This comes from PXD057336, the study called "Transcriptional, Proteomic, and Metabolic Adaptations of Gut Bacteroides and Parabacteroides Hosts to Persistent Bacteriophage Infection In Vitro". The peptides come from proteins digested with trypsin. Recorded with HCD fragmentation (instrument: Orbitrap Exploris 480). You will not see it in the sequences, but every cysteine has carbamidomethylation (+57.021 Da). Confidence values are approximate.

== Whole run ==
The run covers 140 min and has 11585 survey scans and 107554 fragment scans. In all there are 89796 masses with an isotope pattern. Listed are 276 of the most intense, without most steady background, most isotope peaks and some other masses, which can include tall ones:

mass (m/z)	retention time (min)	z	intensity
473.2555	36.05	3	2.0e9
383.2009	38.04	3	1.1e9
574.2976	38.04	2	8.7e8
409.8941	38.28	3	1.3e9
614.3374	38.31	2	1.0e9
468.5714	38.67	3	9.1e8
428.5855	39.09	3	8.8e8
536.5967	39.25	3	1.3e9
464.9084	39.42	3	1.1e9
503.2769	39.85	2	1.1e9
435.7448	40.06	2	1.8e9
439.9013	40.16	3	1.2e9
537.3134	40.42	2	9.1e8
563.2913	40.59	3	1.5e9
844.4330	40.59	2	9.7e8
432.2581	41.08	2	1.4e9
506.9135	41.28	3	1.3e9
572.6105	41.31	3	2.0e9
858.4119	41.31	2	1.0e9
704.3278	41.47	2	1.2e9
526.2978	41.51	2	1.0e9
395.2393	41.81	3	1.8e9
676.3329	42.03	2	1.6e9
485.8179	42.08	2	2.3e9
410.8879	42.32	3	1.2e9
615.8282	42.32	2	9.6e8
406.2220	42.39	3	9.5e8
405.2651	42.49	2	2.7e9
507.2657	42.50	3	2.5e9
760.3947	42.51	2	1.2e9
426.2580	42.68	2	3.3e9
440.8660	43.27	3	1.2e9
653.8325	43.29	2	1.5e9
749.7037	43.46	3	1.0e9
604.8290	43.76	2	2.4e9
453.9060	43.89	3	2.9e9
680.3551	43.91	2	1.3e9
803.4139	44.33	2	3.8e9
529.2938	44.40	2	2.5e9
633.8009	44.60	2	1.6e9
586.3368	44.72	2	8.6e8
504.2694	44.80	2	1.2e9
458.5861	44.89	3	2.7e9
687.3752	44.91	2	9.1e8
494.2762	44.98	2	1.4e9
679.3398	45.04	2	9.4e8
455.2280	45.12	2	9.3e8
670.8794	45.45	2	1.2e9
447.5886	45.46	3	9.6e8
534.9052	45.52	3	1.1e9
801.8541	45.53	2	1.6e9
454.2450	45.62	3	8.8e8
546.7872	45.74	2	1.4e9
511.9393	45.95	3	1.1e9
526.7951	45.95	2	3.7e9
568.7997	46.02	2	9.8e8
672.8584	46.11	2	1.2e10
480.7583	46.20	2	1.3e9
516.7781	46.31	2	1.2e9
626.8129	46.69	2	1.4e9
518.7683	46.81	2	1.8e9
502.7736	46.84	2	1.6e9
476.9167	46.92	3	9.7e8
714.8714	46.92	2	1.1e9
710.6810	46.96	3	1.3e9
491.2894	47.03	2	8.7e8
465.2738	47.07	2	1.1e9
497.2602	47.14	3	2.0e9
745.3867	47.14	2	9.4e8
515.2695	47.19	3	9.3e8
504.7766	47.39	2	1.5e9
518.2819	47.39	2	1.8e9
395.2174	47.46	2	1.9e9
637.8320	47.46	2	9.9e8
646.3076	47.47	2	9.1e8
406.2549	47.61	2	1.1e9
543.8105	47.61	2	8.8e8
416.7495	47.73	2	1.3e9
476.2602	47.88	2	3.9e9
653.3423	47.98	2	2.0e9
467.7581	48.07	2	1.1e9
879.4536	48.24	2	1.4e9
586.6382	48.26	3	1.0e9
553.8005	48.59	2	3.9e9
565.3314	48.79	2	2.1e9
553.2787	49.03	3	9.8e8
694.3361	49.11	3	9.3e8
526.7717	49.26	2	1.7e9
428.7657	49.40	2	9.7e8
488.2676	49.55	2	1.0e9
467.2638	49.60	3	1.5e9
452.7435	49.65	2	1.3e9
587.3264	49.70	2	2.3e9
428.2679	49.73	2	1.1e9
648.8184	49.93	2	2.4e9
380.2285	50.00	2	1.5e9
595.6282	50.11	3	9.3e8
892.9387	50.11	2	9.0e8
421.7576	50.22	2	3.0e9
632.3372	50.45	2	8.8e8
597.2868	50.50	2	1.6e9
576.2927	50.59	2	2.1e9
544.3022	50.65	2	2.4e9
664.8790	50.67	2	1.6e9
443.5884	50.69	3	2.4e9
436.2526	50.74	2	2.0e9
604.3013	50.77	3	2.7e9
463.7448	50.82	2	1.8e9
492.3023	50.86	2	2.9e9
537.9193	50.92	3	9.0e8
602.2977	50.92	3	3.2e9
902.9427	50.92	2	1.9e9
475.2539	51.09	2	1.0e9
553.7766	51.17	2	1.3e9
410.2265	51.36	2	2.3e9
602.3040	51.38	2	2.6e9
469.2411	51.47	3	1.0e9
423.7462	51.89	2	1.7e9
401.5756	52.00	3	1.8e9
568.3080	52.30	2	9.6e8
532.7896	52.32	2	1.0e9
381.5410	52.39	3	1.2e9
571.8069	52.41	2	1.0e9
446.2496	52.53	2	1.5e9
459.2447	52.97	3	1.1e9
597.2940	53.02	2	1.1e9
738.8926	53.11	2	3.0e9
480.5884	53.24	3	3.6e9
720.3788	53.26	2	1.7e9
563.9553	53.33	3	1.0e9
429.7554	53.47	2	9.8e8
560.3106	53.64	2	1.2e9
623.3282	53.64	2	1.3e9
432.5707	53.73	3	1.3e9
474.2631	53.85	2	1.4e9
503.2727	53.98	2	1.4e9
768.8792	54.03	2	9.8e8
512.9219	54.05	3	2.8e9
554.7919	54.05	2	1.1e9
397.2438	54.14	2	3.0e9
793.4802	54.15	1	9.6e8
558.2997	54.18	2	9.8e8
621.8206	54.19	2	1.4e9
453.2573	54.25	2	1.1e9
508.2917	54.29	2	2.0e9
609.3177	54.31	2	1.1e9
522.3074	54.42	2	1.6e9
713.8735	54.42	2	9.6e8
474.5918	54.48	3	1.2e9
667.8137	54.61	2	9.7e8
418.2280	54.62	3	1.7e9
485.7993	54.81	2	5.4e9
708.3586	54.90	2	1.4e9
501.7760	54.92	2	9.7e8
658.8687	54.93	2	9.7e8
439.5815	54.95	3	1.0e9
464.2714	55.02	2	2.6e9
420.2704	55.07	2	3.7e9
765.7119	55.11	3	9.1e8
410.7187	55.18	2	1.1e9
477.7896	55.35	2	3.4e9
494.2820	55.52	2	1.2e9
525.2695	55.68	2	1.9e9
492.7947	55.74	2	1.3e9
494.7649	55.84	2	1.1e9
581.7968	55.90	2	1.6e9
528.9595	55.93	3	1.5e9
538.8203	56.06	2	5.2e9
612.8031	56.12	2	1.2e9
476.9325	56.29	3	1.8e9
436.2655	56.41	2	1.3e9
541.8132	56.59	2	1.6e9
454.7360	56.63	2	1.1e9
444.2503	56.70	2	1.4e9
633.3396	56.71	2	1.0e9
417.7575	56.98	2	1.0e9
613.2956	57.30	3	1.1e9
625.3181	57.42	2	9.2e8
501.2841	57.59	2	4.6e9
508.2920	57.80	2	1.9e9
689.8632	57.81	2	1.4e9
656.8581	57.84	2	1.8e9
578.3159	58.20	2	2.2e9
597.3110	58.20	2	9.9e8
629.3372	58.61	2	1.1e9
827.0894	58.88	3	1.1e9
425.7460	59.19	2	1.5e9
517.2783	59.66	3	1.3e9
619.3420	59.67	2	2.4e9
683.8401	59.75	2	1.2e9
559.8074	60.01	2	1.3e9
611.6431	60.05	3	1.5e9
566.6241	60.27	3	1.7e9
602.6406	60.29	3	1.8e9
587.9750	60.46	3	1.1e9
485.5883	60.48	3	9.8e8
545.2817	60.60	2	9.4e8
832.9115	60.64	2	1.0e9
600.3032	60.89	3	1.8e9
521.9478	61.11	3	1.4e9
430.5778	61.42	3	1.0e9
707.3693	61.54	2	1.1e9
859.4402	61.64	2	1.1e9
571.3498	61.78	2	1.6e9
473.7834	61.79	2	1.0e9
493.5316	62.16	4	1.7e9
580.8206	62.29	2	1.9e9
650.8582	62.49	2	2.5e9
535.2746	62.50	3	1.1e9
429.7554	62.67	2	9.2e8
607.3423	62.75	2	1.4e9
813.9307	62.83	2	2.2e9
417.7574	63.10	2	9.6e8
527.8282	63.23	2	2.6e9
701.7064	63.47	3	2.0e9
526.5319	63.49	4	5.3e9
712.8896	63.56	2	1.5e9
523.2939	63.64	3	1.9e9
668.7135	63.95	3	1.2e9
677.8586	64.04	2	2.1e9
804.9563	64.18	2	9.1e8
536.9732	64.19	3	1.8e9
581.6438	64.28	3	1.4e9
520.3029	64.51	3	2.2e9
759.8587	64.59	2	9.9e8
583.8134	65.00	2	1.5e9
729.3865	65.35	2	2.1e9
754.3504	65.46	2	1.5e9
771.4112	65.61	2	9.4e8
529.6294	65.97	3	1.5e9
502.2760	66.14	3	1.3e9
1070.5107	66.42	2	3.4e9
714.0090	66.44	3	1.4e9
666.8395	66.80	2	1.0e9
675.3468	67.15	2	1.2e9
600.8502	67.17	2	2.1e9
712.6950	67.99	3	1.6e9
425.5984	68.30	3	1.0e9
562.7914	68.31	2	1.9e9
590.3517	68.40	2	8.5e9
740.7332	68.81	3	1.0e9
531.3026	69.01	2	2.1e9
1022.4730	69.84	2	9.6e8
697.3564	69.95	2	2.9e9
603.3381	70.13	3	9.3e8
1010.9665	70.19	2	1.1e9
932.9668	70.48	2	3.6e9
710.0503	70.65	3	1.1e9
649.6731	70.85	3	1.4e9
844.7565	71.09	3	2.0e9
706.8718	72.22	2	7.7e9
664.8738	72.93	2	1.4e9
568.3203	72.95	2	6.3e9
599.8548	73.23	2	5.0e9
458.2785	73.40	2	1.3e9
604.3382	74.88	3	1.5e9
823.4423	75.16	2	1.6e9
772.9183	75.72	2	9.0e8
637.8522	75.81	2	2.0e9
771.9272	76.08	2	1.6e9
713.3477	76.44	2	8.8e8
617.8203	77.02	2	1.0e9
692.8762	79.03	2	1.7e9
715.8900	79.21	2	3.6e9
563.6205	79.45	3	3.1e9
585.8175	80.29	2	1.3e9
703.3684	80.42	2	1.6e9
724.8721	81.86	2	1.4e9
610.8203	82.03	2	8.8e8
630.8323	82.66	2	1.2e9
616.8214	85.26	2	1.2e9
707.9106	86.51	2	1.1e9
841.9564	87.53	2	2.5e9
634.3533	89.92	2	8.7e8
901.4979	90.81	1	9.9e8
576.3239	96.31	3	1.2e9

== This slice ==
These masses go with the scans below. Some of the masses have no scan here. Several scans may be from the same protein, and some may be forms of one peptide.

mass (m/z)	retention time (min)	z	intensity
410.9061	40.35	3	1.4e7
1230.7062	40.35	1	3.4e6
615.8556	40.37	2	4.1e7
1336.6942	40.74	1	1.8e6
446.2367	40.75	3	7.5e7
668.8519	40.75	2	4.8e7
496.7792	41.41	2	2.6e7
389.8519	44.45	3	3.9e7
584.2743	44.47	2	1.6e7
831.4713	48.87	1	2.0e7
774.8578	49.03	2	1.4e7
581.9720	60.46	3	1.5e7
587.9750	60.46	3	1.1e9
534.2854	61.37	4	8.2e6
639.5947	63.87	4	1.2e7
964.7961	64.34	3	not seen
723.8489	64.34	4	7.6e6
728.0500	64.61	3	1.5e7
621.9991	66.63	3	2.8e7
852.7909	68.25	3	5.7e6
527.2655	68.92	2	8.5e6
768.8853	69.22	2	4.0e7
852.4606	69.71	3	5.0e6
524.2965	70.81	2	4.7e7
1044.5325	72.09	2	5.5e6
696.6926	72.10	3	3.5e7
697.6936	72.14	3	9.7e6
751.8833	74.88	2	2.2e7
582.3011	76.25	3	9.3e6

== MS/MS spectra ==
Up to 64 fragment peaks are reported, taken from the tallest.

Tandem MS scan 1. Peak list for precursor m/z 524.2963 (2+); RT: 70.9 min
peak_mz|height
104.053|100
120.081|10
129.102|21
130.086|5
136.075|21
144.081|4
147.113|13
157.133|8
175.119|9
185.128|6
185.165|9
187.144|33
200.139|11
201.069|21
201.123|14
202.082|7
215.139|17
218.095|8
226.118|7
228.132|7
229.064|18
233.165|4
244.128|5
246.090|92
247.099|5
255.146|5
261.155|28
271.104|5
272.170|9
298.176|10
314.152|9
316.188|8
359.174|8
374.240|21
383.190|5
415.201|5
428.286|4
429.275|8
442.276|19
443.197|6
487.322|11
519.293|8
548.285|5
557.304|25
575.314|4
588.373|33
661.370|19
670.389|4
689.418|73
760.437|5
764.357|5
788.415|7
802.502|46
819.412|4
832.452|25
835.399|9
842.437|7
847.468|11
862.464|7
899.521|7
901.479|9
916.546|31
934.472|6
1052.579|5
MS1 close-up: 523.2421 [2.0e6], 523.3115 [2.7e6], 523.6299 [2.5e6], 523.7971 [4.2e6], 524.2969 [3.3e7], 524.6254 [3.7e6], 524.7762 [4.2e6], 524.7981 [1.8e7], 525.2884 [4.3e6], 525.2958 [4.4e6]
Peak labels:
- 147.113: y1
- 261.155: y2
- 374.240: y3
- 487.322: y4
- 588.373: y5
- 689.418: y6
- 802.502: y7
- 916.546: y8
- 246.090: b2
- 359.174: b3
- 901.479: b8
- 129.102: y1-H2O
- 130.086: y1-NH3
- 244.128: y2-NH3
- 899.521: y8-NH3
- 229.064: b2-NH3
- 443.197: b4-NH3
- 218.095: a2
- 187.144: internal-IT-CO
- 200.139: internal-NI-CO
- 215.139: internal-IT
- 228.132: internal-NI
- 298.176: internal-ITT-H2O
- 316.188: internal-ITT
- 104.053: immonium M
Putative IDs:
1) MNITTLLNK (confidence 99%)
Source protein: GH3 auxin-responsive promoter (EAJ06_10345, A0A4Q5HG84, Bacteroides intestinalis)

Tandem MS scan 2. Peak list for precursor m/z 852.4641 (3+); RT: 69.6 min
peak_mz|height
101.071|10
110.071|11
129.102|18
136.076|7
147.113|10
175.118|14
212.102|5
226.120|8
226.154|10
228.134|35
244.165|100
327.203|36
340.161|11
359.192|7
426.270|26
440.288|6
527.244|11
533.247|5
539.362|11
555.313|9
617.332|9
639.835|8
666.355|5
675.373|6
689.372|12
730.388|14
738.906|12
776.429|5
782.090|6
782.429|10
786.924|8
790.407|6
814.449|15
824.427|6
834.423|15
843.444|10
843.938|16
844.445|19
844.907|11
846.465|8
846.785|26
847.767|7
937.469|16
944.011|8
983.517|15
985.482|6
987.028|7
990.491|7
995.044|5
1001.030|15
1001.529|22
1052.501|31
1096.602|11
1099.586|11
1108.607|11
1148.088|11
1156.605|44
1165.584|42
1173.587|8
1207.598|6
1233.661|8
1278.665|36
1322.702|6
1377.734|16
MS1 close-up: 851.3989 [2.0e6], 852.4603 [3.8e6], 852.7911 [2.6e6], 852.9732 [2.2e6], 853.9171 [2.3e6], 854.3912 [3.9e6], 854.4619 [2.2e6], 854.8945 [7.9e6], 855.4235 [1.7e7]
Peak labels:
- 147.113: y1
- 244.165: y2
- 359.192: y3
- 555.313: y5
- 782.429: y7
- 983.517: y9
- 1096.602: y10
- 1233.661: y11
- 617.332: y11++
- 995.044: y18++
- 1108.607: y21++
- 782.090: y22+++
- 212.102: b2
- 340.161: b3
- 666.355: b7
- 1322.702: b13
- 730.388: b14++
- 786.924: b15++
- 944.011: b18++
- 1001.030: b19++
- 1156.605: b22++
- 129.102: y1-H2O
- 226.154: y2-H2O
- 1099.586: y21-H2O++
- 1148.088: b22-NH3++
- 846.465: p-H2O+++
- 846.785: p-NH3+++
- 226.120: internal-PQ
- 228.134: internal-NL
- 327.203: internal-GGIV
- 101.071: immonium Q
- 110.071: immonium H
- 1001.529: b19++ isotope
Putative IDs:
1) NPQGGIVKQEASIHLSNLNPVDPK (confidence 70%)
2) NPQGGIVKQEASIHISNLNPVDPK (confidence 20%)
Source protein: Large ribosomal subunit protein uL24 (rplX, Q8A487, Bacteroides thetaiotaomicron)

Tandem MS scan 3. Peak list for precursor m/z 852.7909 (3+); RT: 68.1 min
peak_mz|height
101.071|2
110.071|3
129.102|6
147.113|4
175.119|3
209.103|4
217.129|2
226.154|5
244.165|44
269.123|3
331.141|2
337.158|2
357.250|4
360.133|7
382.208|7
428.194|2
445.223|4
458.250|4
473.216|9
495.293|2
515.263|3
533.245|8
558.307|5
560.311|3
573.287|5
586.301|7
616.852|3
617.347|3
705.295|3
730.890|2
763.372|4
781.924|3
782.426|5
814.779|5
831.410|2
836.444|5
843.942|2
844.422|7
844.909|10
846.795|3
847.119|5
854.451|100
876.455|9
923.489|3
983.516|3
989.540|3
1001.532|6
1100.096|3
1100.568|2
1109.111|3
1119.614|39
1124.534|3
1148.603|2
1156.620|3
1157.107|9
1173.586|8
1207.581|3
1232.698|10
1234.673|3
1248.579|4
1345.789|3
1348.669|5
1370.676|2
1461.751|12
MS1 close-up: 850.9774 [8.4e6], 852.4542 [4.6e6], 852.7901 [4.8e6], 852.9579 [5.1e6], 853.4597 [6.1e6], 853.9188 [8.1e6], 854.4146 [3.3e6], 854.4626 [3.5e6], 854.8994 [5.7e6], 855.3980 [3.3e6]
Peak labels:
- 147.113: y1
- 244.165: y2
- 782.426: y7
- 983.516: y9
- 1109.111: y21++
- 923.489: b9
- 730.890: b14++
- 1001.532: b19++
- 1157.107: b22++
- 129.102: y1-H2O
- 226.154: y2-H2O
- 1100.096: y21-H2O++
- 1100.568: y21-NH3++
- 1148.603: b22-NH3++
- 846.795: p-H2O+++
- 847.119: p-NH3+++
- 101.071: immonium Q
- 110.071: immonium H
Putative IDs:
1) NPQGGIVKQ(deam)EASIHISNLNPVDPK (confidence 10%)
2) NPQGGIVKQ(deam)EASIHLSNLNPVDPK (confidence 10%)
3) NPQGGIVKQEASIHISNLNPVDPK with an M+1 precursor (confidence 10%)
4) N(deam)PQGGIVKQEASIHISNLNPVDPK (confidence 10%)
Source protein: Large ribosomal subunit protein uL24 (rplX, Q8A487, Bacteroides thetaiotaomicron), if the peptide is right

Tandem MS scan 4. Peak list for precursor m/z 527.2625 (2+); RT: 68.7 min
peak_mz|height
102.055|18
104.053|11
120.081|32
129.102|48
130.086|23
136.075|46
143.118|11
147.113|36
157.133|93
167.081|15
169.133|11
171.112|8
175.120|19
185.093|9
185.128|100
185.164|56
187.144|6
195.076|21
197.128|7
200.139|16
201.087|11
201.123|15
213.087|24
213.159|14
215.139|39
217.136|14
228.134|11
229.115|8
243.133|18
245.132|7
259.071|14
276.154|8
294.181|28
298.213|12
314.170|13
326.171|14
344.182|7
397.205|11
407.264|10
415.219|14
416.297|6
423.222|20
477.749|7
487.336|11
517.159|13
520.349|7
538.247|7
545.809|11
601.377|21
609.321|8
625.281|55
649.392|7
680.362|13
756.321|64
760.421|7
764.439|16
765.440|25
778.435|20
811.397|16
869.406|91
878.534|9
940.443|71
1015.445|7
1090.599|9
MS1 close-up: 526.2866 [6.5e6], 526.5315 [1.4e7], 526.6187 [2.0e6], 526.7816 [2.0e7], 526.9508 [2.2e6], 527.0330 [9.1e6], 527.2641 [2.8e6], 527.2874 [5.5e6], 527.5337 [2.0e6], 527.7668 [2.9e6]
Peak labels:
- 147.113: y1
- 276.154: y2
- 423.222: y3
- 538.247: y4
- 625.281: y5
- 756.321: y6
- 869.406: y7
- 940.443: y8
- 185.128: b2
- 298.213: b3
- 129.102: y1-H2O
- 130.086: y1-NH3
- 157.133: a2
- 217.136: internal-LM-CO
- 245.132: internal-LM
- 102.055: immonium E
- 104.053: immonium M
- 120.081: immonium F
Putative IDs:
1) IALMSDFEK (confidence 90%)
Source protein: GH3 auxin-responsive promoter (EAJ06_10345, A0A4Q5HG84, Bacteroides intestinalis)
Likely co-fragmented peptide: VINLDKDSEPDIYNAIKR [z=4] - y1 175.120, b2 213.159, y3 416.297, y4 487.336, y5 601.377, y6 764.439

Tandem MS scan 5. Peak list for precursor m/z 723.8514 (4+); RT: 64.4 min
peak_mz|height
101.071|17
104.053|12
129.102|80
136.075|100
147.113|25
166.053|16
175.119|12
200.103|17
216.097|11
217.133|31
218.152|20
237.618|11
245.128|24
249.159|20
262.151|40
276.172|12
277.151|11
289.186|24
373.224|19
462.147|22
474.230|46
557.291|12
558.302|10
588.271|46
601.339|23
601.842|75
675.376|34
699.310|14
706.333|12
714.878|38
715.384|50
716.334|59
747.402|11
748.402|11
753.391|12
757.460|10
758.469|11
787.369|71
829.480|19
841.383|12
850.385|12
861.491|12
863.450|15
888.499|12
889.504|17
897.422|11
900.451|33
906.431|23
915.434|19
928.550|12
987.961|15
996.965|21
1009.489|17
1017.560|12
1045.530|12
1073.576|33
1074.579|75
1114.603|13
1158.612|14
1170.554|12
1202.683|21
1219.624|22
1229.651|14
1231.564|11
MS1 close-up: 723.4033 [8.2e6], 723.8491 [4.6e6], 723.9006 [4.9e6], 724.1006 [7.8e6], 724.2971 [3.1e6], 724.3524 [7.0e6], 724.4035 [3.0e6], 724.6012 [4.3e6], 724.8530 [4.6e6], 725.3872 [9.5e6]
Peak labels:
- 175.119: y1
- 262.151: y2
- 474.230: y4
- 237.618: y4++
- 588.271: y5
- 716.334: y6
- 787.369: y7
- 900.451: y8
- 915.434: b17++
- 996.965: b18++
- 699.310: y6-NH3
- 850.385: b16-NH3++
- 906.431: b17-H2O++
- 987.961: b18-H2O++
- 101.071: immonium Q
- 136.075: immonium Y
Putative IDs:
1) ESLNDTHYQGGKDAVTLYLAQNPDSR (confidence 90%)
Source protein: GH3 auxin-responsive promoter (EAJ06_10345, A0A4Q5HG84, Bacteroides intestinalis)

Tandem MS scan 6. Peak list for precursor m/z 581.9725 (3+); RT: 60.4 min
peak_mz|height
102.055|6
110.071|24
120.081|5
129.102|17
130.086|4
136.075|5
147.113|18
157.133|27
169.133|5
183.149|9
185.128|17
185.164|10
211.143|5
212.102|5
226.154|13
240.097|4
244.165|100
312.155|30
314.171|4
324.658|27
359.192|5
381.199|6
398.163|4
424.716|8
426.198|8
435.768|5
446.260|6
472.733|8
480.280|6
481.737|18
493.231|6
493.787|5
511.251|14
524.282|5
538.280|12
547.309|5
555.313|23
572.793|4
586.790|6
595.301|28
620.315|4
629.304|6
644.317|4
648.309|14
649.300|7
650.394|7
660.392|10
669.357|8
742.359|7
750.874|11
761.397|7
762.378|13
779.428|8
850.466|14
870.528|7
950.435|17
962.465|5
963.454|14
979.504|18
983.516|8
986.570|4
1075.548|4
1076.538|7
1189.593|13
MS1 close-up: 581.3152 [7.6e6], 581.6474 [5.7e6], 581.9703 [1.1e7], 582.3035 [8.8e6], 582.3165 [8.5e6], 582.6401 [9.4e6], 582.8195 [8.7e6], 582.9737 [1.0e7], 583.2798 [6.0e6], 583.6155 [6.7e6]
Peak labels:
- 147.113: y1
- 244.165: y2
- 359.192: y3
- 555.313: y5
- 669.357: y6
- 983.516: y9
- 398.163: b4
- 511.251: b5
- 648.309: b6
- 324.658: b6++
- 761.397: b7
- 381.199: b7++
- 424.716: b8++
- 962.465: b9
- 481.737: b9++
- 1075.548: b10
- 538.280: b10++
- 1189.593: b11
- 595.301: b11++
- 750.874: b14++
- 129.102: y1-H2O
- 130.086: y1-NH3
- 226.154: y2-H2O
- 240.097: b2-H2O
- 472.733: b9-H2O++
- 586.790: b11-NH3++
- 742.359: b14-NH3++
- 620.315: a6
- 212.102: internal-NP
- 312.155: internal-PVD
- 426.198: internal-NPVD
- 102.055: immonium E
- 110.071: immonium H
Putative IDs:
1) QEAS(-h2o)IHISNLNPVDPK (confidence 30%)
2) QE(-h2o)ASIHISNLNPVDPK (confidence 25%)
3) QE(-h2o)ASIHLSNLNPVDPK (confidence 25%)
Source protein: Large ribosomal subunit protein uL24 (rplX, Q8A487, Bacteroides thetaiotaomicron)

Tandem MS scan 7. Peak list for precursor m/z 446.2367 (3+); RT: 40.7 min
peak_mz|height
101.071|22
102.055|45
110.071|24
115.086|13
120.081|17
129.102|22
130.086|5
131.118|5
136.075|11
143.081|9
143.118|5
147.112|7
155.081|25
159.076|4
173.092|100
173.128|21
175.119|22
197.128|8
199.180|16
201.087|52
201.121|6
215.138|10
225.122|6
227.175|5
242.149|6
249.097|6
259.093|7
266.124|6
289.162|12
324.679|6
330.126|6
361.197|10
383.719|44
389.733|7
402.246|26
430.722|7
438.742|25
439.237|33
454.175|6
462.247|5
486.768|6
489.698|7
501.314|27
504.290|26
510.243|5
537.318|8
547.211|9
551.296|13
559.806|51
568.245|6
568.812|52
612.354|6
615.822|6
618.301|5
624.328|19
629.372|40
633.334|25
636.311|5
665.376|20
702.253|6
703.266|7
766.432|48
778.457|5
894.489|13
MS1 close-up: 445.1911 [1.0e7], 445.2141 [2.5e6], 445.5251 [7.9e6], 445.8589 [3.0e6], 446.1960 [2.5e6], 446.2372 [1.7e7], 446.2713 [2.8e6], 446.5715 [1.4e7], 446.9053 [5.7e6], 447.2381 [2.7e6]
Peak labels:
- 175.119: y1
- 289.162: y2
- 402.246: y3
- 501.314: y4
- 629.372: y5
- 766.432: y6
- 383.719: y6++
- 894.489: y7
- 504.290: y8++
- 568.812: y9++
- 633.334: y10++
- 201.087: b2
- 330.126: b3
- 439.237: y7-NH3++
- 559.806: y9-H2O++
- 624.328: y10-H2O++
- 173.092: a2
- 242.149: internal-LQ
- 259.093: internal-EE
- 266.124: internal-QH
- 101.071: immonium Q
- 102.055: immonium E
- 110.071: immonium H
Putative IDs:
1) AEELQHQVLNR (confidence 99%)
Source protein: GH3 auxin-responsive promoter (EAJ06_10345, A0A4Q5HG84, Bacteroides intestinalis)

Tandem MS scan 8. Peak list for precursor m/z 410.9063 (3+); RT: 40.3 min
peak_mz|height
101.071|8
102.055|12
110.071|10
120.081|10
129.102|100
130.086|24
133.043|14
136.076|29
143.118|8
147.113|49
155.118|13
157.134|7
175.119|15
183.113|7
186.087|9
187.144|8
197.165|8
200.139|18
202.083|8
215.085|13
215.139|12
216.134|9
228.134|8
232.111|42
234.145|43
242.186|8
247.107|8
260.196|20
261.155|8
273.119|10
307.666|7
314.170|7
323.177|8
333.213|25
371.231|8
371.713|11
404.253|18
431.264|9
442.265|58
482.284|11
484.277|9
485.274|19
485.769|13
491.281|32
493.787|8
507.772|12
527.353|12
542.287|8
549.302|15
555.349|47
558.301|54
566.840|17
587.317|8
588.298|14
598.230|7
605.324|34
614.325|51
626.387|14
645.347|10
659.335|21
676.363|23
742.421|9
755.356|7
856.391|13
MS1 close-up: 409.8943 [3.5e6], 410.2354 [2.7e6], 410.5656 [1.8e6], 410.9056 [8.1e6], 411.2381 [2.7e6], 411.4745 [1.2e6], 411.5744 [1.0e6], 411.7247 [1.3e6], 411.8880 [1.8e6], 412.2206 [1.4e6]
Peak labels:
- 147.113: y1
- 234.145: y2
- 333.213: y3
- 404.253: y4
- 491.281: y5
- 605.324: y6
- 676.363: y7
- 242.186: b2
- 371.231: b3
- 442.265: b4
- 555.349: b5
- 626.387: b6
- 129.102: y1-H2O
- 130.086: y1-NH3
- 216.134: y2-H2O
- 587.317: y6-H2O
- 588.298: y6-NH3
- 659.335: y7-NH3
- 527.353: a5
- 273.119: internal-ANS
- 314.170: internal-IEA
- 102.055: immonium E
Putative IDs:
1) KIEAIANSAVSK (confidence 99%)
Source protein: GH3 auxin-responsive promoter (EAJ06_10345, A0A4Q5HG84, Bacteroides intestinalis)

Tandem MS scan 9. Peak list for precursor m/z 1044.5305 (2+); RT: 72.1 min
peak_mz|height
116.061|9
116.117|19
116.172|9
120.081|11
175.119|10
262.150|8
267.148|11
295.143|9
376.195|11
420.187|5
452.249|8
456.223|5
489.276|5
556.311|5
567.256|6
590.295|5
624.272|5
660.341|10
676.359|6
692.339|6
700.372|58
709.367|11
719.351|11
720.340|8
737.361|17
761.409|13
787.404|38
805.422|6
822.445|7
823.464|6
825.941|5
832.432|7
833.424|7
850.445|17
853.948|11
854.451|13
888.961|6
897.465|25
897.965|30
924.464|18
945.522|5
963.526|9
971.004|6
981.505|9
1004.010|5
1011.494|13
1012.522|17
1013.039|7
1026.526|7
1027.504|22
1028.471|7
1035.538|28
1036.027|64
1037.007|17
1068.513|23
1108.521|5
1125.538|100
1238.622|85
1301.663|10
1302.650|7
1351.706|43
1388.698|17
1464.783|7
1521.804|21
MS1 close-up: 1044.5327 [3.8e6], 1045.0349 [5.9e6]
Peak labels:
- 175.119: y1
- 262.150: y2
- 376.195: y3
- 489.276: y4
- 700.372: y6
- 787.404: y7
- 924.464: y8
- 1011.494: y9
- 1068.513: y10
- 1125.538: y11
- 1238.622: y12
- 1351.706: y13
- 676.359: y13++
- 1464.783: y14
- 1521.804: y15
- 761.409: y15++
- 853.948: y17++
- 897.465: y18++
- 971.004: y19++
- 295.143: b2
- 567.256: b5
- 624.272: b6
- 737.361: b7
- 850.445: b8
- 963.526: b9
- 1301.663: b13
- 1388.698: b14
- 1108.521: y11-NH3
- 719.351: b7-H2O
- 720.340: b7-NH3
- 832.432: b8-H2O
- 833.424: b8-NH3
- 945.522: b9-H2O
- 267.148: a2
- 709.367: a7
- 822.445: a8
- 1036.027: p-NH3++
- 420.187: internal-FSGQ
- 120.081: immonium F
- 854.451: y17++ isotope
- 897.965: y18++ isotope
Putative IDs:
1) FFSGQGLILGGSHSPNLNSR (confidence 99%)
Source protein: GH3 auxin-responsive promoter (EAJ06_10345, A0A4Q5HG84, Bacteroides intestinalis)

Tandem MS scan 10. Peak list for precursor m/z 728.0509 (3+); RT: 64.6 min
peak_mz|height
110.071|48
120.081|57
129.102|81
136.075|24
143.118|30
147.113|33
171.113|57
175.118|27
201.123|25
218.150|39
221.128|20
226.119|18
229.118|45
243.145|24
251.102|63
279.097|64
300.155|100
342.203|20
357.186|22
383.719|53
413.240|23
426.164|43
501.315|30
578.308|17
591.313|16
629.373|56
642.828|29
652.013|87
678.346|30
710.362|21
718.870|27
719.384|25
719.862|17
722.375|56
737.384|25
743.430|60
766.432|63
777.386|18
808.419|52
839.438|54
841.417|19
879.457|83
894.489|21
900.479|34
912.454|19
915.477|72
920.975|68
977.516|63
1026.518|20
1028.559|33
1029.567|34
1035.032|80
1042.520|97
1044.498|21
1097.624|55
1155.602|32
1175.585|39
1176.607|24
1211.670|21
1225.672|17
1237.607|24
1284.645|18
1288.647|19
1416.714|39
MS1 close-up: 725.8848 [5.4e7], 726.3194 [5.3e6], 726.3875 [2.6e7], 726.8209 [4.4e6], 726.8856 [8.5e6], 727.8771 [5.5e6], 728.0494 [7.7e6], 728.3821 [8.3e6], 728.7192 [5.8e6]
Compared with scan 7, this peptide measures about 845.44 Da heavier. Shared peaks include scan 7's y1, y4, y5, y6, y6++ and y7.
Peak labels:
- 175.118: y1
- 501.315: y4
- 629.373: y5
- 766.432: y6
- 383.719: y6++
- 894.489: y7
- 839.438: y14++
- 920.975: y15++
- 977.516: y16++
- 652.013: y16+++
- 1035.032: y17++
- 229.118: b2
- 342.203: b3
- 1288.647: b11
- 1416.714: b12
- 777.386: b13++
- 841.417: b14++
- 912.454: y15-NH3++
- 1026.518: y17-NH3++
- 201.123: a2
- 722.375: p-NH3+++
- 357.186: internal-RAE
- 110.071: immonium H
- 136.075: immonium Y
Putative IDs:
1) IDLYANRAEELQHQVLNR (confidence 99%)
Source protein: GH3 auxin-responsive promoter (EAJ06_10345, A0A4Q5HG84, Bacteroides intestinalis)
Likely co-fragmented peptide: VAELYAAFEKDAK [z=2] - y1 147.113, b2 171.113, y2 218.150, b3 300.155, b4 413.240, y6 737.384, y7 808.419, y8 879.457, y9 1042.520, y10 1155.602, b11 1237.607, y11 1284.645

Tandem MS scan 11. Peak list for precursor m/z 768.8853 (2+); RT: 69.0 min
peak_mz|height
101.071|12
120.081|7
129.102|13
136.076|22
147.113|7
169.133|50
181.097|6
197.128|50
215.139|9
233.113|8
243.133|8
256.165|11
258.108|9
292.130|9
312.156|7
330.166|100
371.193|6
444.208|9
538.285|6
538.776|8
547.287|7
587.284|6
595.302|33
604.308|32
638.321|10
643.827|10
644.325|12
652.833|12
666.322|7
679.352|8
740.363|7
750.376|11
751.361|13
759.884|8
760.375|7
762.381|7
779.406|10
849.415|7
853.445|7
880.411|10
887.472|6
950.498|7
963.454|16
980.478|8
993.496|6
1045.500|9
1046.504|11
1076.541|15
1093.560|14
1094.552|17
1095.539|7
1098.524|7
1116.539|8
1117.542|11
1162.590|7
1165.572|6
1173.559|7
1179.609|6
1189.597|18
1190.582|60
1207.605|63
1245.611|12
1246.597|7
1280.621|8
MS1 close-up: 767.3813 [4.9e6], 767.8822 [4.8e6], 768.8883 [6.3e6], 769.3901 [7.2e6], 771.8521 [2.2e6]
Peak labels:
- 233.113: y2
- 330.166: y3
- 444.208: y4
- 258.108: b2
- 666.322: b6
- 779.406: b7
- 980.478: b9
- 1093.560: b10
- 547.287: b10++
- 1207.605: b11
- 604.308: b11++
- 652.833: b12++
- 312.156: y3-H2O
- 740.363: y7-H2O
- 853.445: y8-H2O
- 762.381: b7-NH3
- 849.415: b8-NH3
- 963.454: b9-NH3
- 1076.541: b10-NH3
- 538.285: b10-H2O++
- 538.776: b10-NH3++
- 1189.597: b11-H2O
- 1190.582: b11-NH3
- 595.302: b11-H2O++
- 643.827: b12-H2O++
- 644.325: b12-NH3++
- 101.071: a1
- 638.321: a6
- 1179.609: a11
- 759.884: p-H2O++
- 760.375: p-NH3++
- 169.133: internal-PV-CO
- 197.128: internal-PV
Putative IDs:
1) QEASIHISNLNPVD (confidence 50%)
2) QEASIHLSNLNPVD (confidence 50%)
Source protein: Large ribosomal subunit protein uL24 (rplX, Q8A487, Bacteroides thetaiotaomicron)

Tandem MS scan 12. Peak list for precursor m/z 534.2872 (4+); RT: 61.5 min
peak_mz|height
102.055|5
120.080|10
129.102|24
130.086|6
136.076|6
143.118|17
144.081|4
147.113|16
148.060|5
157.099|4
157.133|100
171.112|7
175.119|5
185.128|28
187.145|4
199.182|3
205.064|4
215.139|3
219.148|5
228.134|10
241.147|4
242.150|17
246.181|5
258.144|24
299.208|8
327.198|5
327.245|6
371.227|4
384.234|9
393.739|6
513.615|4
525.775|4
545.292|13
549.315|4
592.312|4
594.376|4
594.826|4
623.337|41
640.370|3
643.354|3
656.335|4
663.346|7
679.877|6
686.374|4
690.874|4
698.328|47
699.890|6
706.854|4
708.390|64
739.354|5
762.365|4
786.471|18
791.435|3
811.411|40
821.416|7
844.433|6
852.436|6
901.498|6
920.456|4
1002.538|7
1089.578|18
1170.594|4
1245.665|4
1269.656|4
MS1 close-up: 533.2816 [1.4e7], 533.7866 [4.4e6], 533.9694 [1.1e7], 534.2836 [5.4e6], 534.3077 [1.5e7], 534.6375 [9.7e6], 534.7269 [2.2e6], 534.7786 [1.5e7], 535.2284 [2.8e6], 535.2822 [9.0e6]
Peak labels:
- 175.119: y1
- 663.346: y5
- 791.435: y6
- 656.335: y10++
- 706.854: y11++
- 384.234: b3
- 241.147: b4++
- 594.376: b5
- 762.365: y12-NH3++
- 102.055: immonium E
- 136.076: immonium Y
Putative IDs:
1) NRLPIQTYEEVKPYVER (confidence 90%)
Source protein: GH3 auxin-responsive promoter (EAJ06_10345, A0A4Q5HG84, Bacteroides intestinalis)
Likely co-fragmented peptide: AIGIGVSTDPTKDVVK [z=3] - y1 147.113, b2 185.128, b3 242.150, y2 246.181, y7 786.471, y8 901.498, y9 1002.538, y10 1089.578, y12 1245.665

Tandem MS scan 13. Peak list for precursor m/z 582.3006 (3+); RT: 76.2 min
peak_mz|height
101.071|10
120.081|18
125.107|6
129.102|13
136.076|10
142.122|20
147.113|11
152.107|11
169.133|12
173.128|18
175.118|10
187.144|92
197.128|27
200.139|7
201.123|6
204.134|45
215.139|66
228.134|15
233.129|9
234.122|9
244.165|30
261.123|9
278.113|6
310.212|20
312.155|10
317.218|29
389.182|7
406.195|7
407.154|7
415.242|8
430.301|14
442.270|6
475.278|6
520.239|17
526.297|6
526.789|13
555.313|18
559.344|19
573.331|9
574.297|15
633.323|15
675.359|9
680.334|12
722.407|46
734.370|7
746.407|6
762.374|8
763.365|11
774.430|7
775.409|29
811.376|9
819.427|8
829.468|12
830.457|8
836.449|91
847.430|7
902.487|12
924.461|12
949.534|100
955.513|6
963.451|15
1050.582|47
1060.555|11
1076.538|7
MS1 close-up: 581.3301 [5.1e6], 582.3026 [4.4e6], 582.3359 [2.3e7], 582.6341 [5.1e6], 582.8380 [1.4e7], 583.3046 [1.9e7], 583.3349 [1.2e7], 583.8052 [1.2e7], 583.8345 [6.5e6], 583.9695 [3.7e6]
Peak labels:
- 147.113: y1
- 244.165: y2
- 555.313: y5
- 762.374: b7
- 963.451: b9
- 1076.538: b10
- 129.102: y1-H2O
- 101.071: immonium Q
Putative IDs:
1) (pyro)-QEASIHLSNLNPVDPK (confidence 70%)
2) (pyro)-QEASIHISNLNPVDPK (confidence 20%)
Source protein: Large ribosomal subunit protein uL24 (rplX, Q8A487, Bacteroides thetaiotaomicron)
Likely co-fragmented peptide: LTLNYEIIGK [z=2] - y2 204.134, b2 215.139, y3 317.218, y4 430.301, y5 559.344, y6 722.407, b6 734.370, y7 836.449, y8 949.534, y9 1050.582

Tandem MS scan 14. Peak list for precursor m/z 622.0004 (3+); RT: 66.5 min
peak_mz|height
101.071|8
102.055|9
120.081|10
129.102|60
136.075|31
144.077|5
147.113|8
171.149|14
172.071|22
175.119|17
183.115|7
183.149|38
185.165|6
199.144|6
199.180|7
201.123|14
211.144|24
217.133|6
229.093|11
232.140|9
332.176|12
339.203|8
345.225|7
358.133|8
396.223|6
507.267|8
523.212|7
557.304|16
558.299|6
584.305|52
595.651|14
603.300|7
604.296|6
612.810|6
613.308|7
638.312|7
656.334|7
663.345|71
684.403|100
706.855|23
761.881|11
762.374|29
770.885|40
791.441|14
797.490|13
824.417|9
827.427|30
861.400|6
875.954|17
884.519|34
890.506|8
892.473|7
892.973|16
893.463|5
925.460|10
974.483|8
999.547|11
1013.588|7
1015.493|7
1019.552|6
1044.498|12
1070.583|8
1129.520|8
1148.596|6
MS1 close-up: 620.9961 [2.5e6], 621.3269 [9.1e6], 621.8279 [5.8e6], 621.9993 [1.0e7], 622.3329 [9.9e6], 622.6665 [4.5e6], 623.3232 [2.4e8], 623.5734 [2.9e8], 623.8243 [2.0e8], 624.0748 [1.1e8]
Compared with scan 12, this peptide measures about 270.14 Da lighter. The peaks in common include that scan's y1, y5, y6, y10++ and y11++.
Peak labels:
- 175.119: y1
- 663.345: y5
- 332.176: y5++
- 791.441: y6
- 396.223: y6++
- 890.506: y7
- 1019.552: y8
- 1148.596: y9
- 656.334: y10++
- 706.855: y11++
- 770.885: y12++
- 827.427: y13++
- 875.954: y14++
- 584.305: y14+++
- 211.144: b2
- 974.483: b8
- 761.881: y12-H2O++
- 762.374: y12-NH3++
- 183.149: a2
- 339.203: internal-PIQ
- 101.071: immonium Q
- 102.055: immonium E
- 136.075: immonium Y
Putative IDs:
1) LPIQTYEEVKPYVER (confidence 99%)
Source protein: GH3 auxin-responsive promoter (EAJ06_10345, A0A4Q5HG84, Bacteroides intestinalis)
Likely co-fragmented peptide: NGGESLPEIIGR [z=2] - b2 172.071, b3 229.093, y2 232.140, y3 345.225, b4 358.133, y6 684.403, y7 797.490, y8 884.519, y10 1070.583

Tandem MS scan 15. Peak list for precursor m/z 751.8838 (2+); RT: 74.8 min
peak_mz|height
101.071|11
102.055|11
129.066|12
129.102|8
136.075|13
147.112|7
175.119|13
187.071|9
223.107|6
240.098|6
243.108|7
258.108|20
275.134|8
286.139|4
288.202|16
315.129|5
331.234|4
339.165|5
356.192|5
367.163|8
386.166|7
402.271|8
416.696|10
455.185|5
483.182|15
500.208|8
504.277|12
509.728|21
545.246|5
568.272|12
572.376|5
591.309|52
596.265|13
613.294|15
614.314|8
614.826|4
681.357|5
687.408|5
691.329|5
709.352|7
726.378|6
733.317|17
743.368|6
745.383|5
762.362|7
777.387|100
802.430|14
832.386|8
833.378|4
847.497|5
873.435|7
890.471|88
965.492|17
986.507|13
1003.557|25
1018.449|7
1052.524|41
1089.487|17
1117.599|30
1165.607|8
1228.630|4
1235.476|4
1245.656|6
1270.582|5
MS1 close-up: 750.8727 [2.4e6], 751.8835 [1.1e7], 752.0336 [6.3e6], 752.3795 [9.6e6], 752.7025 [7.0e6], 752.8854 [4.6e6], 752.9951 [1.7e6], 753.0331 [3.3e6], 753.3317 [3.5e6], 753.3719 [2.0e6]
Peak labels:
- 175.119: y1
- 288.202: y2
- 504.277: y4
- 591.309: y5
- 777.387: y6
- 890.471: y7
- 1003.557: y8
- 1117.599: y9
- 1245.656: y10
- 129.066: b2
- 258.108: b3
- 386.166: b4
- 500.208: b5
- 613.294: b6
- 726.378: b7
- 1228.630: y10-NH3
- 240.098: b3-H2O
- 483.182: b5-NH3
- 596.265: b6-NH3
- 709.352: b7-NH3
- 101.071: a2
- 743.368: p-NH3++
- 187.071: internal-GE
- 243.108: internal-QN
- 315.129: internal-GEQ
- 356.192: internal-QNL
- 102.055: immonium E
Putative IDs:
1) AGEQNLLWSSEIR (confidence 99%)
Source protein: GH3 auxin-responsive promoter (EAJ06_10345, A0A4Q5HG84, Bacteroides intestinalis)
Likely co-fragmented peptide: M(ox)KAEEQVADAISYDDAVAALK [z=3] - y1 147.112, y3 331.234, y4 402.271, y6 572.376, y7 687.408, b6 733.317, y8 802.430, b7 832.386, y9 965.492, b9 1018.449, y10 1052.524, b10 1089.487, y11 1165.607

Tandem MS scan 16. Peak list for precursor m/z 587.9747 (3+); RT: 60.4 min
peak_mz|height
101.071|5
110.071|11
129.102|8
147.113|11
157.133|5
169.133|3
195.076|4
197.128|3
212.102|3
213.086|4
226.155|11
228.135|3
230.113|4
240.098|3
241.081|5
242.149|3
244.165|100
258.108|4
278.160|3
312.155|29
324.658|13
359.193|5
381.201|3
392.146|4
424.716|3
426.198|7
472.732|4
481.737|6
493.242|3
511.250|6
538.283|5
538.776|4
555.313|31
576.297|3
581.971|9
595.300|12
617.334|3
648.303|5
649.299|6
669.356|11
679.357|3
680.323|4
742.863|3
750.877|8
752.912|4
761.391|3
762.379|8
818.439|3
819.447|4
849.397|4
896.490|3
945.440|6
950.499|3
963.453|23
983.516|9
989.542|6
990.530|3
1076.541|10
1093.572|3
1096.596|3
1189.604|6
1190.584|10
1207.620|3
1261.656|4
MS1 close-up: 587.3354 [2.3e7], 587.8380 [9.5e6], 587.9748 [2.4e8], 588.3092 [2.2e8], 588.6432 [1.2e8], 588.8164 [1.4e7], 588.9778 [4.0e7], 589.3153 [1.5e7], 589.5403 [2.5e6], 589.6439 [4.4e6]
Peak labels:
- 147.113: y1
- 244.165: y2
- 359.193: y3
- 555.313: y5
- 278.160: y5++
- 669.356: y6
- 896.490: y8
- 983.516: y9
- 1096.596: y10
- 617.334: y11++
- 752.912: y14++
- 258.108: b2
- 1093.572: b10
- 129.102: y1-H2O
- 226.155: y2-H2O
- 538.283: y5-NH3
- 240.098: b2-H2O
- 241.081: b2-NH3
- 511.250: b5-H2O
- 648.303: b6-H2O
- 649.299: b6-NH3
- 324.658: b6-H2O++
- 761.391: b7-H2O
- 762.379: b7-NH3
- 381.201: b7-H2O++
- 424.716: b8-H2O++
- 963.453: b9-NH3
- 481.737: b9-H2O++
- 1076.541: b10-NH3
- 538.776: b10-NH3++
- 1189.604: b11-H2O
- 1190.584: b11-NH3
- 595.300: b11-H2O++
- 750.877: b14-H2O++
- 101.071: a1
- 230.113: a2
- 581.971: p-H2O+++
- 169.133: internal-PV-CO
- 197.128: internal-PV
- 212.102: internal-NP
- 213.086: internal-DP
- 228.135: internal-NL
- 312.155: internal-PVD
- 426.198: internal-NPVD
- 110.071: immonium H
Putative IDs:
1) QEASIHLSNLNPVDPK (confidence 75%)
2) QEASIHISNLNPVDPK (confidence 20%)
Source protein: Large ribosomal subunit protein uL24 (rplX, Q8A487, Bacteroides thetaiotaomicron)

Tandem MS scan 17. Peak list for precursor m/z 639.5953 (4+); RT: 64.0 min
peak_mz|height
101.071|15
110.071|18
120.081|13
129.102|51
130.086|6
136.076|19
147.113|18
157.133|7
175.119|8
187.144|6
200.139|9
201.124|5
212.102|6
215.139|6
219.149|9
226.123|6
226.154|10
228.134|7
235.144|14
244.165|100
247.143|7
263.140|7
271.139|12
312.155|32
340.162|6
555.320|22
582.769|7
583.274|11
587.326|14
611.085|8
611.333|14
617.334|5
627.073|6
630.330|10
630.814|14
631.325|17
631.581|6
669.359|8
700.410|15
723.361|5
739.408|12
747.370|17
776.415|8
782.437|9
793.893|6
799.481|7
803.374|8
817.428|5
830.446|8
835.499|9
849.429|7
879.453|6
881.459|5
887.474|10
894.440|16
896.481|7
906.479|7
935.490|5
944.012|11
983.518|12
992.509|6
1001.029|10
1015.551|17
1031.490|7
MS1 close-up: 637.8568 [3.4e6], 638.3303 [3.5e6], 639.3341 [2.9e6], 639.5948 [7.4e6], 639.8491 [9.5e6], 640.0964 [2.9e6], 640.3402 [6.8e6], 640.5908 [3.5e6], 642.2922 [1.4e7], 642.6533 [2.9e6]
Peak labels:
- 147.113: y1
- 244.165: y2
- 555.320: y5
- 669.359: y6
- 782.437: y7
- 896.481: y8
- 983.518: y9
- 617.334: y11++
- 817.428: y15++
- 881.459: y16++
- 739.408: y21+++
- 611.085: y23++++
- 212.102: b2
- 340.162: b3
- 830.446: b16++
- 887.474: b17++
- 944.012: b18++
- 1001.029: b19++
- 129.102: y1-H2O
- 130.086: y1-NH3
- 226.154: y2-H2O
- 879.453: y8-NH3
- 935.490: b18-NH3++
- 992.509: b19-NH3++
- 228.134: internal-GGI
- 312.155: internal-PVD
- 101.071: immonium Q
- 110.071: immonium H
- 611.333: y23++++ isotope
Putative IDs:
1) NPQGGIVKQEASIHLSNLNPVDPK (confidence 75%)
2) NPQGGIVKQEASIHISNLNPVDPK (confidence 20%)
Source protein: Large ribosomal subunit protein uL24 (rplX, Q8A487, Bacteroides thetaiotaomicron)

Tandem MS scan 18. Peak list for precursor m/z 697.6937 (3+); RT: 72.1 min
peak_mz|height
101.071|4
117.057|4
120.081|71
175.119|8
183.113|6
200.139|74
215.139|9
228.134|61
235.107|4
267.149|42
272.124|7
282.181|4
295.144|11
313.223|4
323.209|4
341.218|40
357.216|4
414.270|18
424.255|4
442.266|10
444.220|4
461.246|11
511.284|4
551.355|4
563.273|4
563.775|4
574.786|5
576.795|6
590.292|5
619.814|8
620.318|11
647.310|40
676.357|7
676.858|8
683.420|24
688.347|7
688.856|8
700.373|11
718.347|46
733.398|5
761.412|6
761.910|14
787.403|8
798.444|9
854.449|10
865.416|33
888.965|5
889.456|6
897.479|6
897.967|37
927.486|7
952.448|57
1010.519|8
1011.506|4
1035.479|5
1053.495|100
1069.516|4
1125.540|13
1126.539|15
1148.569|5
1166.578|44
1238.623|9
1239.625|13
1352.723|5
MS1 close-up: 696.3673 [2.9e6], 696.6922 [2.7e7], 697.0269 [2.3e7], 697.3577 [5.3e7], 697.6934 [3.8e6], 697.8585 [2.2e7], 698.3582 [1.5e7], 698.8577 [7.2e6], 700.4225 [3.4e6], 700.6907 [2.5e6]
Peak labels:
- 175.119: y1
- 700.373: y6
- 787.403: y7
- 1011.506: y9
- 1125.540: y11
- 563.273: y11++
- 1238.623: y12
- 619.814: y12++
- 676.357: y13++
- 761.412: y15++
- 295.144: b2
- 267.149: a2
- 228.134: internal-LGG
- 341.218: internal-ILGG
- 101.071: immonium Q
- 120.081: immonium F
- 563.775: y11++ isotope
- 620.318: y12++ isotope
- 676.858: y13++ isotope
- 761.910: y15++ isotope
- 1126.539: y11 isotope
- 1239.625: y12 isotope
Putative IDs:
1) FFSGQGLILGGSHSPNLNSR with an M+3 precursor (confidence 70%)
2) FFSGQ(deam)GLILGGSHSPNLNSR with an M+2 precursor (confidence 20%)
Source protein: GH3 auxin-responsive promoter (EAJ06_10345, A0A4Q5HG84, Bacteroides intestinalis)

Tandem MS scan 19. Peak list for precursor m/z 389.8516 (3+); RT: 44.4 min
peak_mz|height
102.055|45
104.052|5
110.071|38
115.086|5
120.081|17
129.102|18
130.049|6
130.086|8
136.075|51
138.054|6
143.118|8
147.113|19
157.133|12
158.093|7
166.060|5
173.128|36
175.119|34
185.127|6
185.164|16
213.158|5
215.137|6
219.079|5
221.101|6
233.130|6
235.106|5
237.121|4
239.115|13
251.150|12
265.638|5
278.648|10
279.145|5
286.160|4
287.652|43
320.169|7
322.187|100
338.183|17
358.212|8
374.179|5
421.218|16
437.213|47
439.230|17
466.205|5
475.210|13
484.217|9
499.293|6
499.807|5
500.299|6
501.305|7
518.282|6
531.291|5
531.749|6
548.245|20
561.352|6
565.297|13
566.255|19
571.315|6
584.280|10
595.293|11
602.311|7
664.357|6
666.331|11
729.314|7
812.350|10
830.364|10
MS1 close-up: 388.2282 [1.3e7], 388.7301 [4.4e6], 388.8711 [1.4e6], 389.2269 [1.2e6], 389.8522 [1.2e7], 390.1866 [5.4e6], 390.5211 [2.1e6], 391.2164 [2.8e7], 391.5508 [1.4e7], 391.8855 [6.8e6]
Peak labels:
- 175.119: y1
- 322.187: y2
- 437.213: y3
- 566.255: y4
- 729.314: y5
- 830.364: y6
- 484.217: y7++
- 338.183: b3
- 439.230: b4
- 158.093: y1-NH3
- 548.245: y4-H2O
- 812.350: y6-H2O
- 475.210: y7-H2O++
- 531.749: y8-H2O++
- 320.169: b3-H2O
- 421.218: b4-H2O
- 584.280: b5-H2O
- 173.128: a2
- 221.101: internal-HT-H2O
- 239.115: internal-HT
- 251.150: internal-IH
- 102.055: immonium E
- 110.071: immonium H
- 120.081: immonium F
- 136.075: immonium Y
Putative IDs:
1) SIHTYEDFR (confidence 99%)
Source protein: GH3 auxin-responsive promoter (EAJ06_10345, A0A4Q5HG84, Bacteroides intestinalis)

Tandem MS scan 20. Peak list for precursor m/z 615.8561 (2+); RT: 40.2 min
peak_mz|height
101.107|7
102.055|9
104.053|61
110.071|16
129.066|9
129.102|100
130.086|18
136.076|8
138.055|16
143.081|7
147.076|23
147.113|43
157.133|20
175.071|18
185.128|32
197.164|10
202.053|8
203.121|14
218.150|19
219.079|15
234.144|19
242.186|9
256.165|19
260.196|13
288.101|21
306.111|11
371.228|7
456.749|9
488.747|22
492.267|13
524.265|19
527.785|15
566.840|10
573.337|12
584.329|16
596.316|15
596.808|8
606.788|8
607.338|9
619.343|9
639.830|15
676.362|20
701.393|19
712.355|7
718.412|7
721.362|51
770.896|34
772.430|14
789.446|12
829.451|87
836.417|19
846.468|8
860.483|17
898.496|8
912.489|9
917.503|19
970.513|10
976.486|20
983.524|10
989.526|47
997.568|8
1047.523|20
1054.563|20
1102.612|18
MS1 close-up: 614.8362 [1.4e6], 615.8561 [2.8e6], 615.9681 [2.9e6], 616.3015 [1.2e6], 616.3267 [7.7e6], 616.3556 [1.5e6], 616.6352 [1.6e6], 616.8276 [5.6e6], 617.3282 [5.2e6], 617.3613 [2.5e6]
Same neutral mass as scan 8, at another charge and at about the same time. Shared peaks include scan 8's b2, b3, y1, y2 and y7.
Peak labels:
- 147.113: y1
- 234.144: y2
- 676.362: y7
- 789.446: y8
- 860.483: y9
- 989.526: y10
- 1102.612: y11
- 242.186: b2
- 371.228: b3
- 898.496: b9
- 997.568: b10
- 129.102: y1-H2O
- 130.086: y1-NH3
- 101.107: a1
- 607.338: p-NH3++
- 102.055: immonium E
Putative IDs:
1) KIEAIANSAVSK (confidence 99%)
Source protein: GH3 auxin-responsive promoter (EAJ06_10345, A0A4Q5HG84, Bacteroides intestinalis)
Likely co-fragmented peptide: LAAM(ox)GAQNAQLK [z=2] - b2 185.128, b3 256.165, y2 260.196, y5 573.337, y6 701.393, y7 772.430, y8 829.451, y9 976.486, y10 1047.523

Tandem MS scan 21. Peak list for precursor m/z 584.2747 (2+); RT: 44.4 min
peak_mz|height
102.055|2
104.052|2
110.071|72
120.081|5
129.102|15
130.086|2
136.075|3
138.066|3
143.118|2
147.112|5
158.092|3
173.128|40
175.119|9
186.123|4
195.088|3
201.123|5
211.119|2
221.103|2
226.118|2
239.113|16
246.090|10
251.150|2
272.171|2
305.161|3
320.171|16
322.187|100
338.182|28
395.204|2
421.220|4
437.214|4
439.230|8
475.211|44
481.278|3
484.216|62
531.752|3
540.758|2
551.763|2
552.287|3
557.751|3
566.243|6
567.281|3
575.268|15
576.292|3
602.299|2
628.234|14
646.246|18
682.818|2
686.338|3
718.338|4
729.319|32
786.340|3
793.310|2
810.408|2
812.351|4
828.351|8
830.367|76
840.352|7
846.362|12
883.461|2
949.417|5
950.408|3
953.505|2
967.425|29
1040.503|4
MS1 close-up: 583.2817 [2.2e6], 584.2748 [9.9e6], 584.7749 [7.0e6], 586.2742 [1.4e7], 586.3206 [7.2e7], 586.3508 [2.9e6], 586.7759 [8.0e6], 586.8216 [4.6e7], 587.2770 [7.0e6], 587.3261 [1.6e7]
The same neutral mass as scan 19, at another charge and at about the same time. Recurring here: that scan's b3, b4, y1, y2, y3, y5, y6 and y7++.
Peak labels:
- 175.119: y1
- 322.187: y2
- 437.214: y3
- 729.319: y5
- 830.367: y6
- 967.425: y7
- 484.216: y7++
- 540.758: y8++
- 201.123: b2
- 338.182: b3
- 439.230: b4
- 846.362: b7
- 158.092: y1-NH3
- 305.161: y2-NH3
- 812.351: y6-H2O
- 949.417: y7-H2O
- 475.211: y7-H2O++
- 531.752: y8-H2O++
- 320.171: b3-H2O
- 421.220: b4-H2O
- 828.351: b7-H2O
- 173.128: a2
- 575.268: p-H2O++
- 211.119: internal-HT-CO
- 221.103: internal-HT-H2O
- 239.113: internal-HT
- 251.150: internal-IH
- 102.055: immonium E
- 110.071: immonium H
- 120.081: immonium F
- 136.075: immonium Y
Putative IDs:
1) SIHTYEDFR (confidence 99%)
Source protein: GH3 auxin-responsive promoter (EAJ06_10345, A0A4Q5HG84, Bacteroides intestinalis)

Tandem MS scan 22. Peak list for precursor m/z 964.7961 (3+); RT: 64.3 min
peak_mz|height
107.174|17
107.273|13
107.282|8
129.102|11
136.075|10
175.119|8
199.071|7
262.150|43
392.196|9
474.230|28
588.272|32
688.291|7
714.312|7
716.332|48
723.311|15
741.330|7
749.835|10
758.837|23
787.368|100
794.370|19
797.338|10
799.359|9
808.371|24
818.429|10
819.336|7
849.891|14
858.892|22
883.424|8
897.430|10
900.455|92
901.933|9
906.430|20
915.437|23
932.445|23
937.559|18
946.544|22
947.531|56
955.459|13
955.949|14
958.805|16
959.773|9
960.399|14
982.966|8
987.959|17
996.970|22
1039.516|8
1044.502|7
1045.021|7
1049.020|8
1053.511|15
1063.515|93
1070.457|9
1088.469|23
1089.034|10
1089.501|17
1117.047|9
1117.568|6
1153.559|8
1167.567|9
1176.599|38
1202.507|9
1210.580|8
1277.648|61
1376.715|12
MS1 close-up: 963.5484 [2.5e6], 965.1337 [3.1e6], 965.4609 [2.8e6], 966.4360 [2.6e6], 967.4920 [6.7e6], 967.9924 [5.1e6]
The same neutral mass as scan 5, at another charge and at about the same time. Shared peaks include that scan's b18++, y1, y2, y4, y5, y6, y7 and y8.
Peak labels:
- 175.119: y1
- 262.150: y2
- 474.230: y4
- 588.272: y5
- 716.332: y6
- 787.368: y7
- 900.455: y8
- 1063.515: y9
- 1176.599: y10
- 1277.648: y11
- 1376.715: y12
- 1117.047: y20++
- 1167.567: y21++
- 797.338: b7
- 960.399: b8
- 1088.469: b9
- 1202.507: b11
- 723.311: b13++
- 758.837: b14++
- 808.371: b15++
- 858.892: b16++
- 915.437: b17++
- 996.970: b18++
- 1053.511: b19++
- 1089.034: b20++
- 883.424: y8-NH3
- 1039.516: y19-H2O++
- 199.071: b2-H2O
- 1070.457: b9-H2O
- 714.312: b13-H2O++
- 749.835: b14-H2O++
- 799.359: b15-H2O++
- 849.891: b16-H2O++
- 906.430: b17-H2O++
- 987.959: b18-H2O++
- 1044.502: b19-H2O++
- 136.075: immonium Y
Putative IDs:
1) ESLNDTHYQGGKDAVTLYLAQNPDSR (confidence 99%)
Source protein: GH3 auxin-responsive promoter (EAJ06_10345, A0A4Q5HG84, Bacteroides intestinalis)

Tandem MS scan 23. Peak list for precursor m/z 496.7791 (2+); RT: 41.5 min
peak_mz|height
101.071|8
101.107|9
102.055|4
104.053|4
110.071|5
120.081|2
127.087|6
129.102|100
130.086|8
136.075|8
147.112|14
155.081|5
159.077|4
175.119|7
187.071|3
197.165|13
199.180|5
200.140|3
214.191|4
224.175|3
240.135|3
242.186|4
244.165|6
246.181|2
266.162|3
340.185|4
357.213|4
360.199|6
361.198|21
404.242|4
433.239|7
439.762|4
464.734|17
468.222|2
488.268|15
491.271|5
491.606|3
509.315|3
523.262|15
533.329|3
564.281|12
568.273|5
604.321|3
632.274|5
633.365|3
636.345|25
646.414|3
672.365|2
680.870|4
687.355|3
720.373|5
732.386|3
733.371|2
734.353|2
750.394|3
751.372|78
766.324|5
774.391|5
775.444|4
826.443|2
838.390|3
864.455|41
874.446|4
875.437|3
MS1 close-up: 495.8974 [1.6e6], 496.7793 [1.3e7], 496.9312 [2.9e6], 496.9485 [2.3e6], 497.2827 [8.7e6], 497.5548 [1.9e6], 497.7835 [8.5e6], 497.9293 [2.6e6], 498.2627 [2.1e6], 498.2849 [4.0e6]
Peak labels:
- 175.119: y1
- 360.199: y3
- 523.262: y4
- 636.345: y5
- 751.372: y6
- 864.455: y7
- 242.186: b2
- 357.213: b3
- 633.365: b5
- 734.353: y6-NH3
- 224.175: b2-H2O
- 340.185: b3-NH3
- 101.107: a1
- 214.191: a2
- 488.268: p-NH3++
- 136.075: immonium Y
Putative IDs:
1) KIDLYANR (confidence 99%)
Source protein: GH3 auxin-responsive promoter (EAJ06_10345, A0A4Q5HG84, Bacteroides intestinalis)

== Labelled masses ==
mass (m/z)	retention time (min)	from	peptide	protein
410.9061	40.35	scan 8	KIEAIANSAVSK	GH3 auxin-responsive promoter (A0A4Q5HG84)
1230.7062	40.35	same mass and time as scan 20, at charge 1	KIEAIANSAVSK	GH3 auxin-responsive promoter (A0A4Q5HG84)
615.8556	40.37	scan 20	KIEAIANSAVSK	GH3 auxin-responsive promoter (A0A4Q5HG84)
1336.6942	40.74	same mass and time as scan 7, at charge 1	AEELQHQVLNR	GH3 auxin-responsive promoter (A0A4Q5HG84)
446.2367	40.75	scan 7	AEELQHQVLNR	GH3 auxin-responsive promoter (A0A4Q5HG84)
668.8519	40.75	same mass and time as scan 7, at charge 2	AEELQHQVLNR	GH3 auxin-responsive promoter (A0A4Q5HG84)
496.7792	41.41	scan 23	KIDLYANR	GH3 auxin-responsive promoter (A0A4Q5HG84)
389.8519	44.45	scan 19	SIHTYEDFR	GH3 auxin-responsive promoter (A0A4Q5HG84)
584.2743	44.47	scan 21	SIHTYEDFR	GH3 auxin-responsive promoter (A0A4Q5HG84)
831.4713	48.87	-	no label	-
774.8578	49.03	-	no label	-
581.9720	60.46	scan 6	QEAS(-h2o)IHISNLNPVDPK (site uncertain)	rplX
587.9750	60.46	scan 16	QEASIHLSNLNPVDPK (I or L uncertain)	rplX
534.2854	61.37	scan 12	NRLPIQTYEEVKPYVER	GH3 auxin-responsive promoter (A0A4Q5HG84)
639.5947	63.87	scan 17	NPQGGIVKQEASIHLSNLNPVDPK (I or L uncertain)	rplX
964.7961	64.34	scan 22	ESLNDTHYQGGKDAVTLYLAQNPDSR	GH3 auxin-responsive promoter (A0A4Q5HG84)
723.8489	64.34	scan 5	ESLNDTHYQGGKDAVTLYLAQNPDSR	GH3 auxin-responsive promoter (A0A4Q5HG84)
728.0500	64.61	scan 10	IDLYANRAEELQHQVLNR	GH3 auxin-responsive promoter (A0A4Q5HG84)
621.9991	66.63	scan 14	LPIQTYEEVKPYVER	GH3 auxin-responsive promoter (A0A4Q5HG84)
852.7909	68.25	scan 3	NPQGGIVKQ(deam)EASIHISNLNPVDPK (only a guess)	rplX, if the peptide is right
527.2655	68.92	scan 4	IALMSDFEK	GH3 auxin-responsive promoter (A0A4Q5HG84)
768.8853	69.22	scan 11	QEASIHISNLNPVD (I or L uncertain)	rplX
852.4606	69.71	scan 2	NPQGGIVKQEASIHLSNLNPVDPK (I or L uncertain)	rplX
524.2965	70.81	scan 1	MNITTLLNK	GH3 auxin-responsive promoter (A0A4Q5HG84)
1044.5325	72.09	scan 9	FFSGQGLILGGSHSPNLNSR	GH3 auxin-responsive promoter (A0A4Q5HG84)
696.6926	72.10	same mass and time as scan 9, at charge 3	FFSGQGLILGGSHSPNLNSR	GH3 auxin-responsive promoter (A0A4Q5HG84)
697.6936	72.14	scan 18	FFSGQGLILGGSHSPNLNSR with an M+3 precursor (uncertain)	GH3 auxin-responsive promoter (A0A4Q5HG84)
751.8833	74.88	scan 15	AGEQNLLWSSEIR	GH3 auxin-responsive promoter (A0A4Q5HG84)
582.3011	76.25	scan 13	(pyro)-QEASIHLSNLNPVDPK (I or L uncertain)	rplX

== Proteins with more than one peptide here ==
- Scans 1, 4, 5, 7, 8, 9, 10, 12, 14, 15, 18, 19, 20, 21, 22 and 23: 12 peptides of GH3 auxin-responsive promoter (EAJ06_10345, A0A4Q5HG84, Bacteroides intestinalis). These scans cover residues 1-9, 18-36, 54-79, 82-94, 115-160 and 189-209 of its 503 residues.
- Scans 2, 6, 11, 13, 16 and 17: 4 peptides of Large ribosomal subunit protein uL24 (rplX, Q8A487, Bacteroides thetaiotaomicron). These scans cover residues 54-77 of its 105 residues. Scan 3 may belong here too.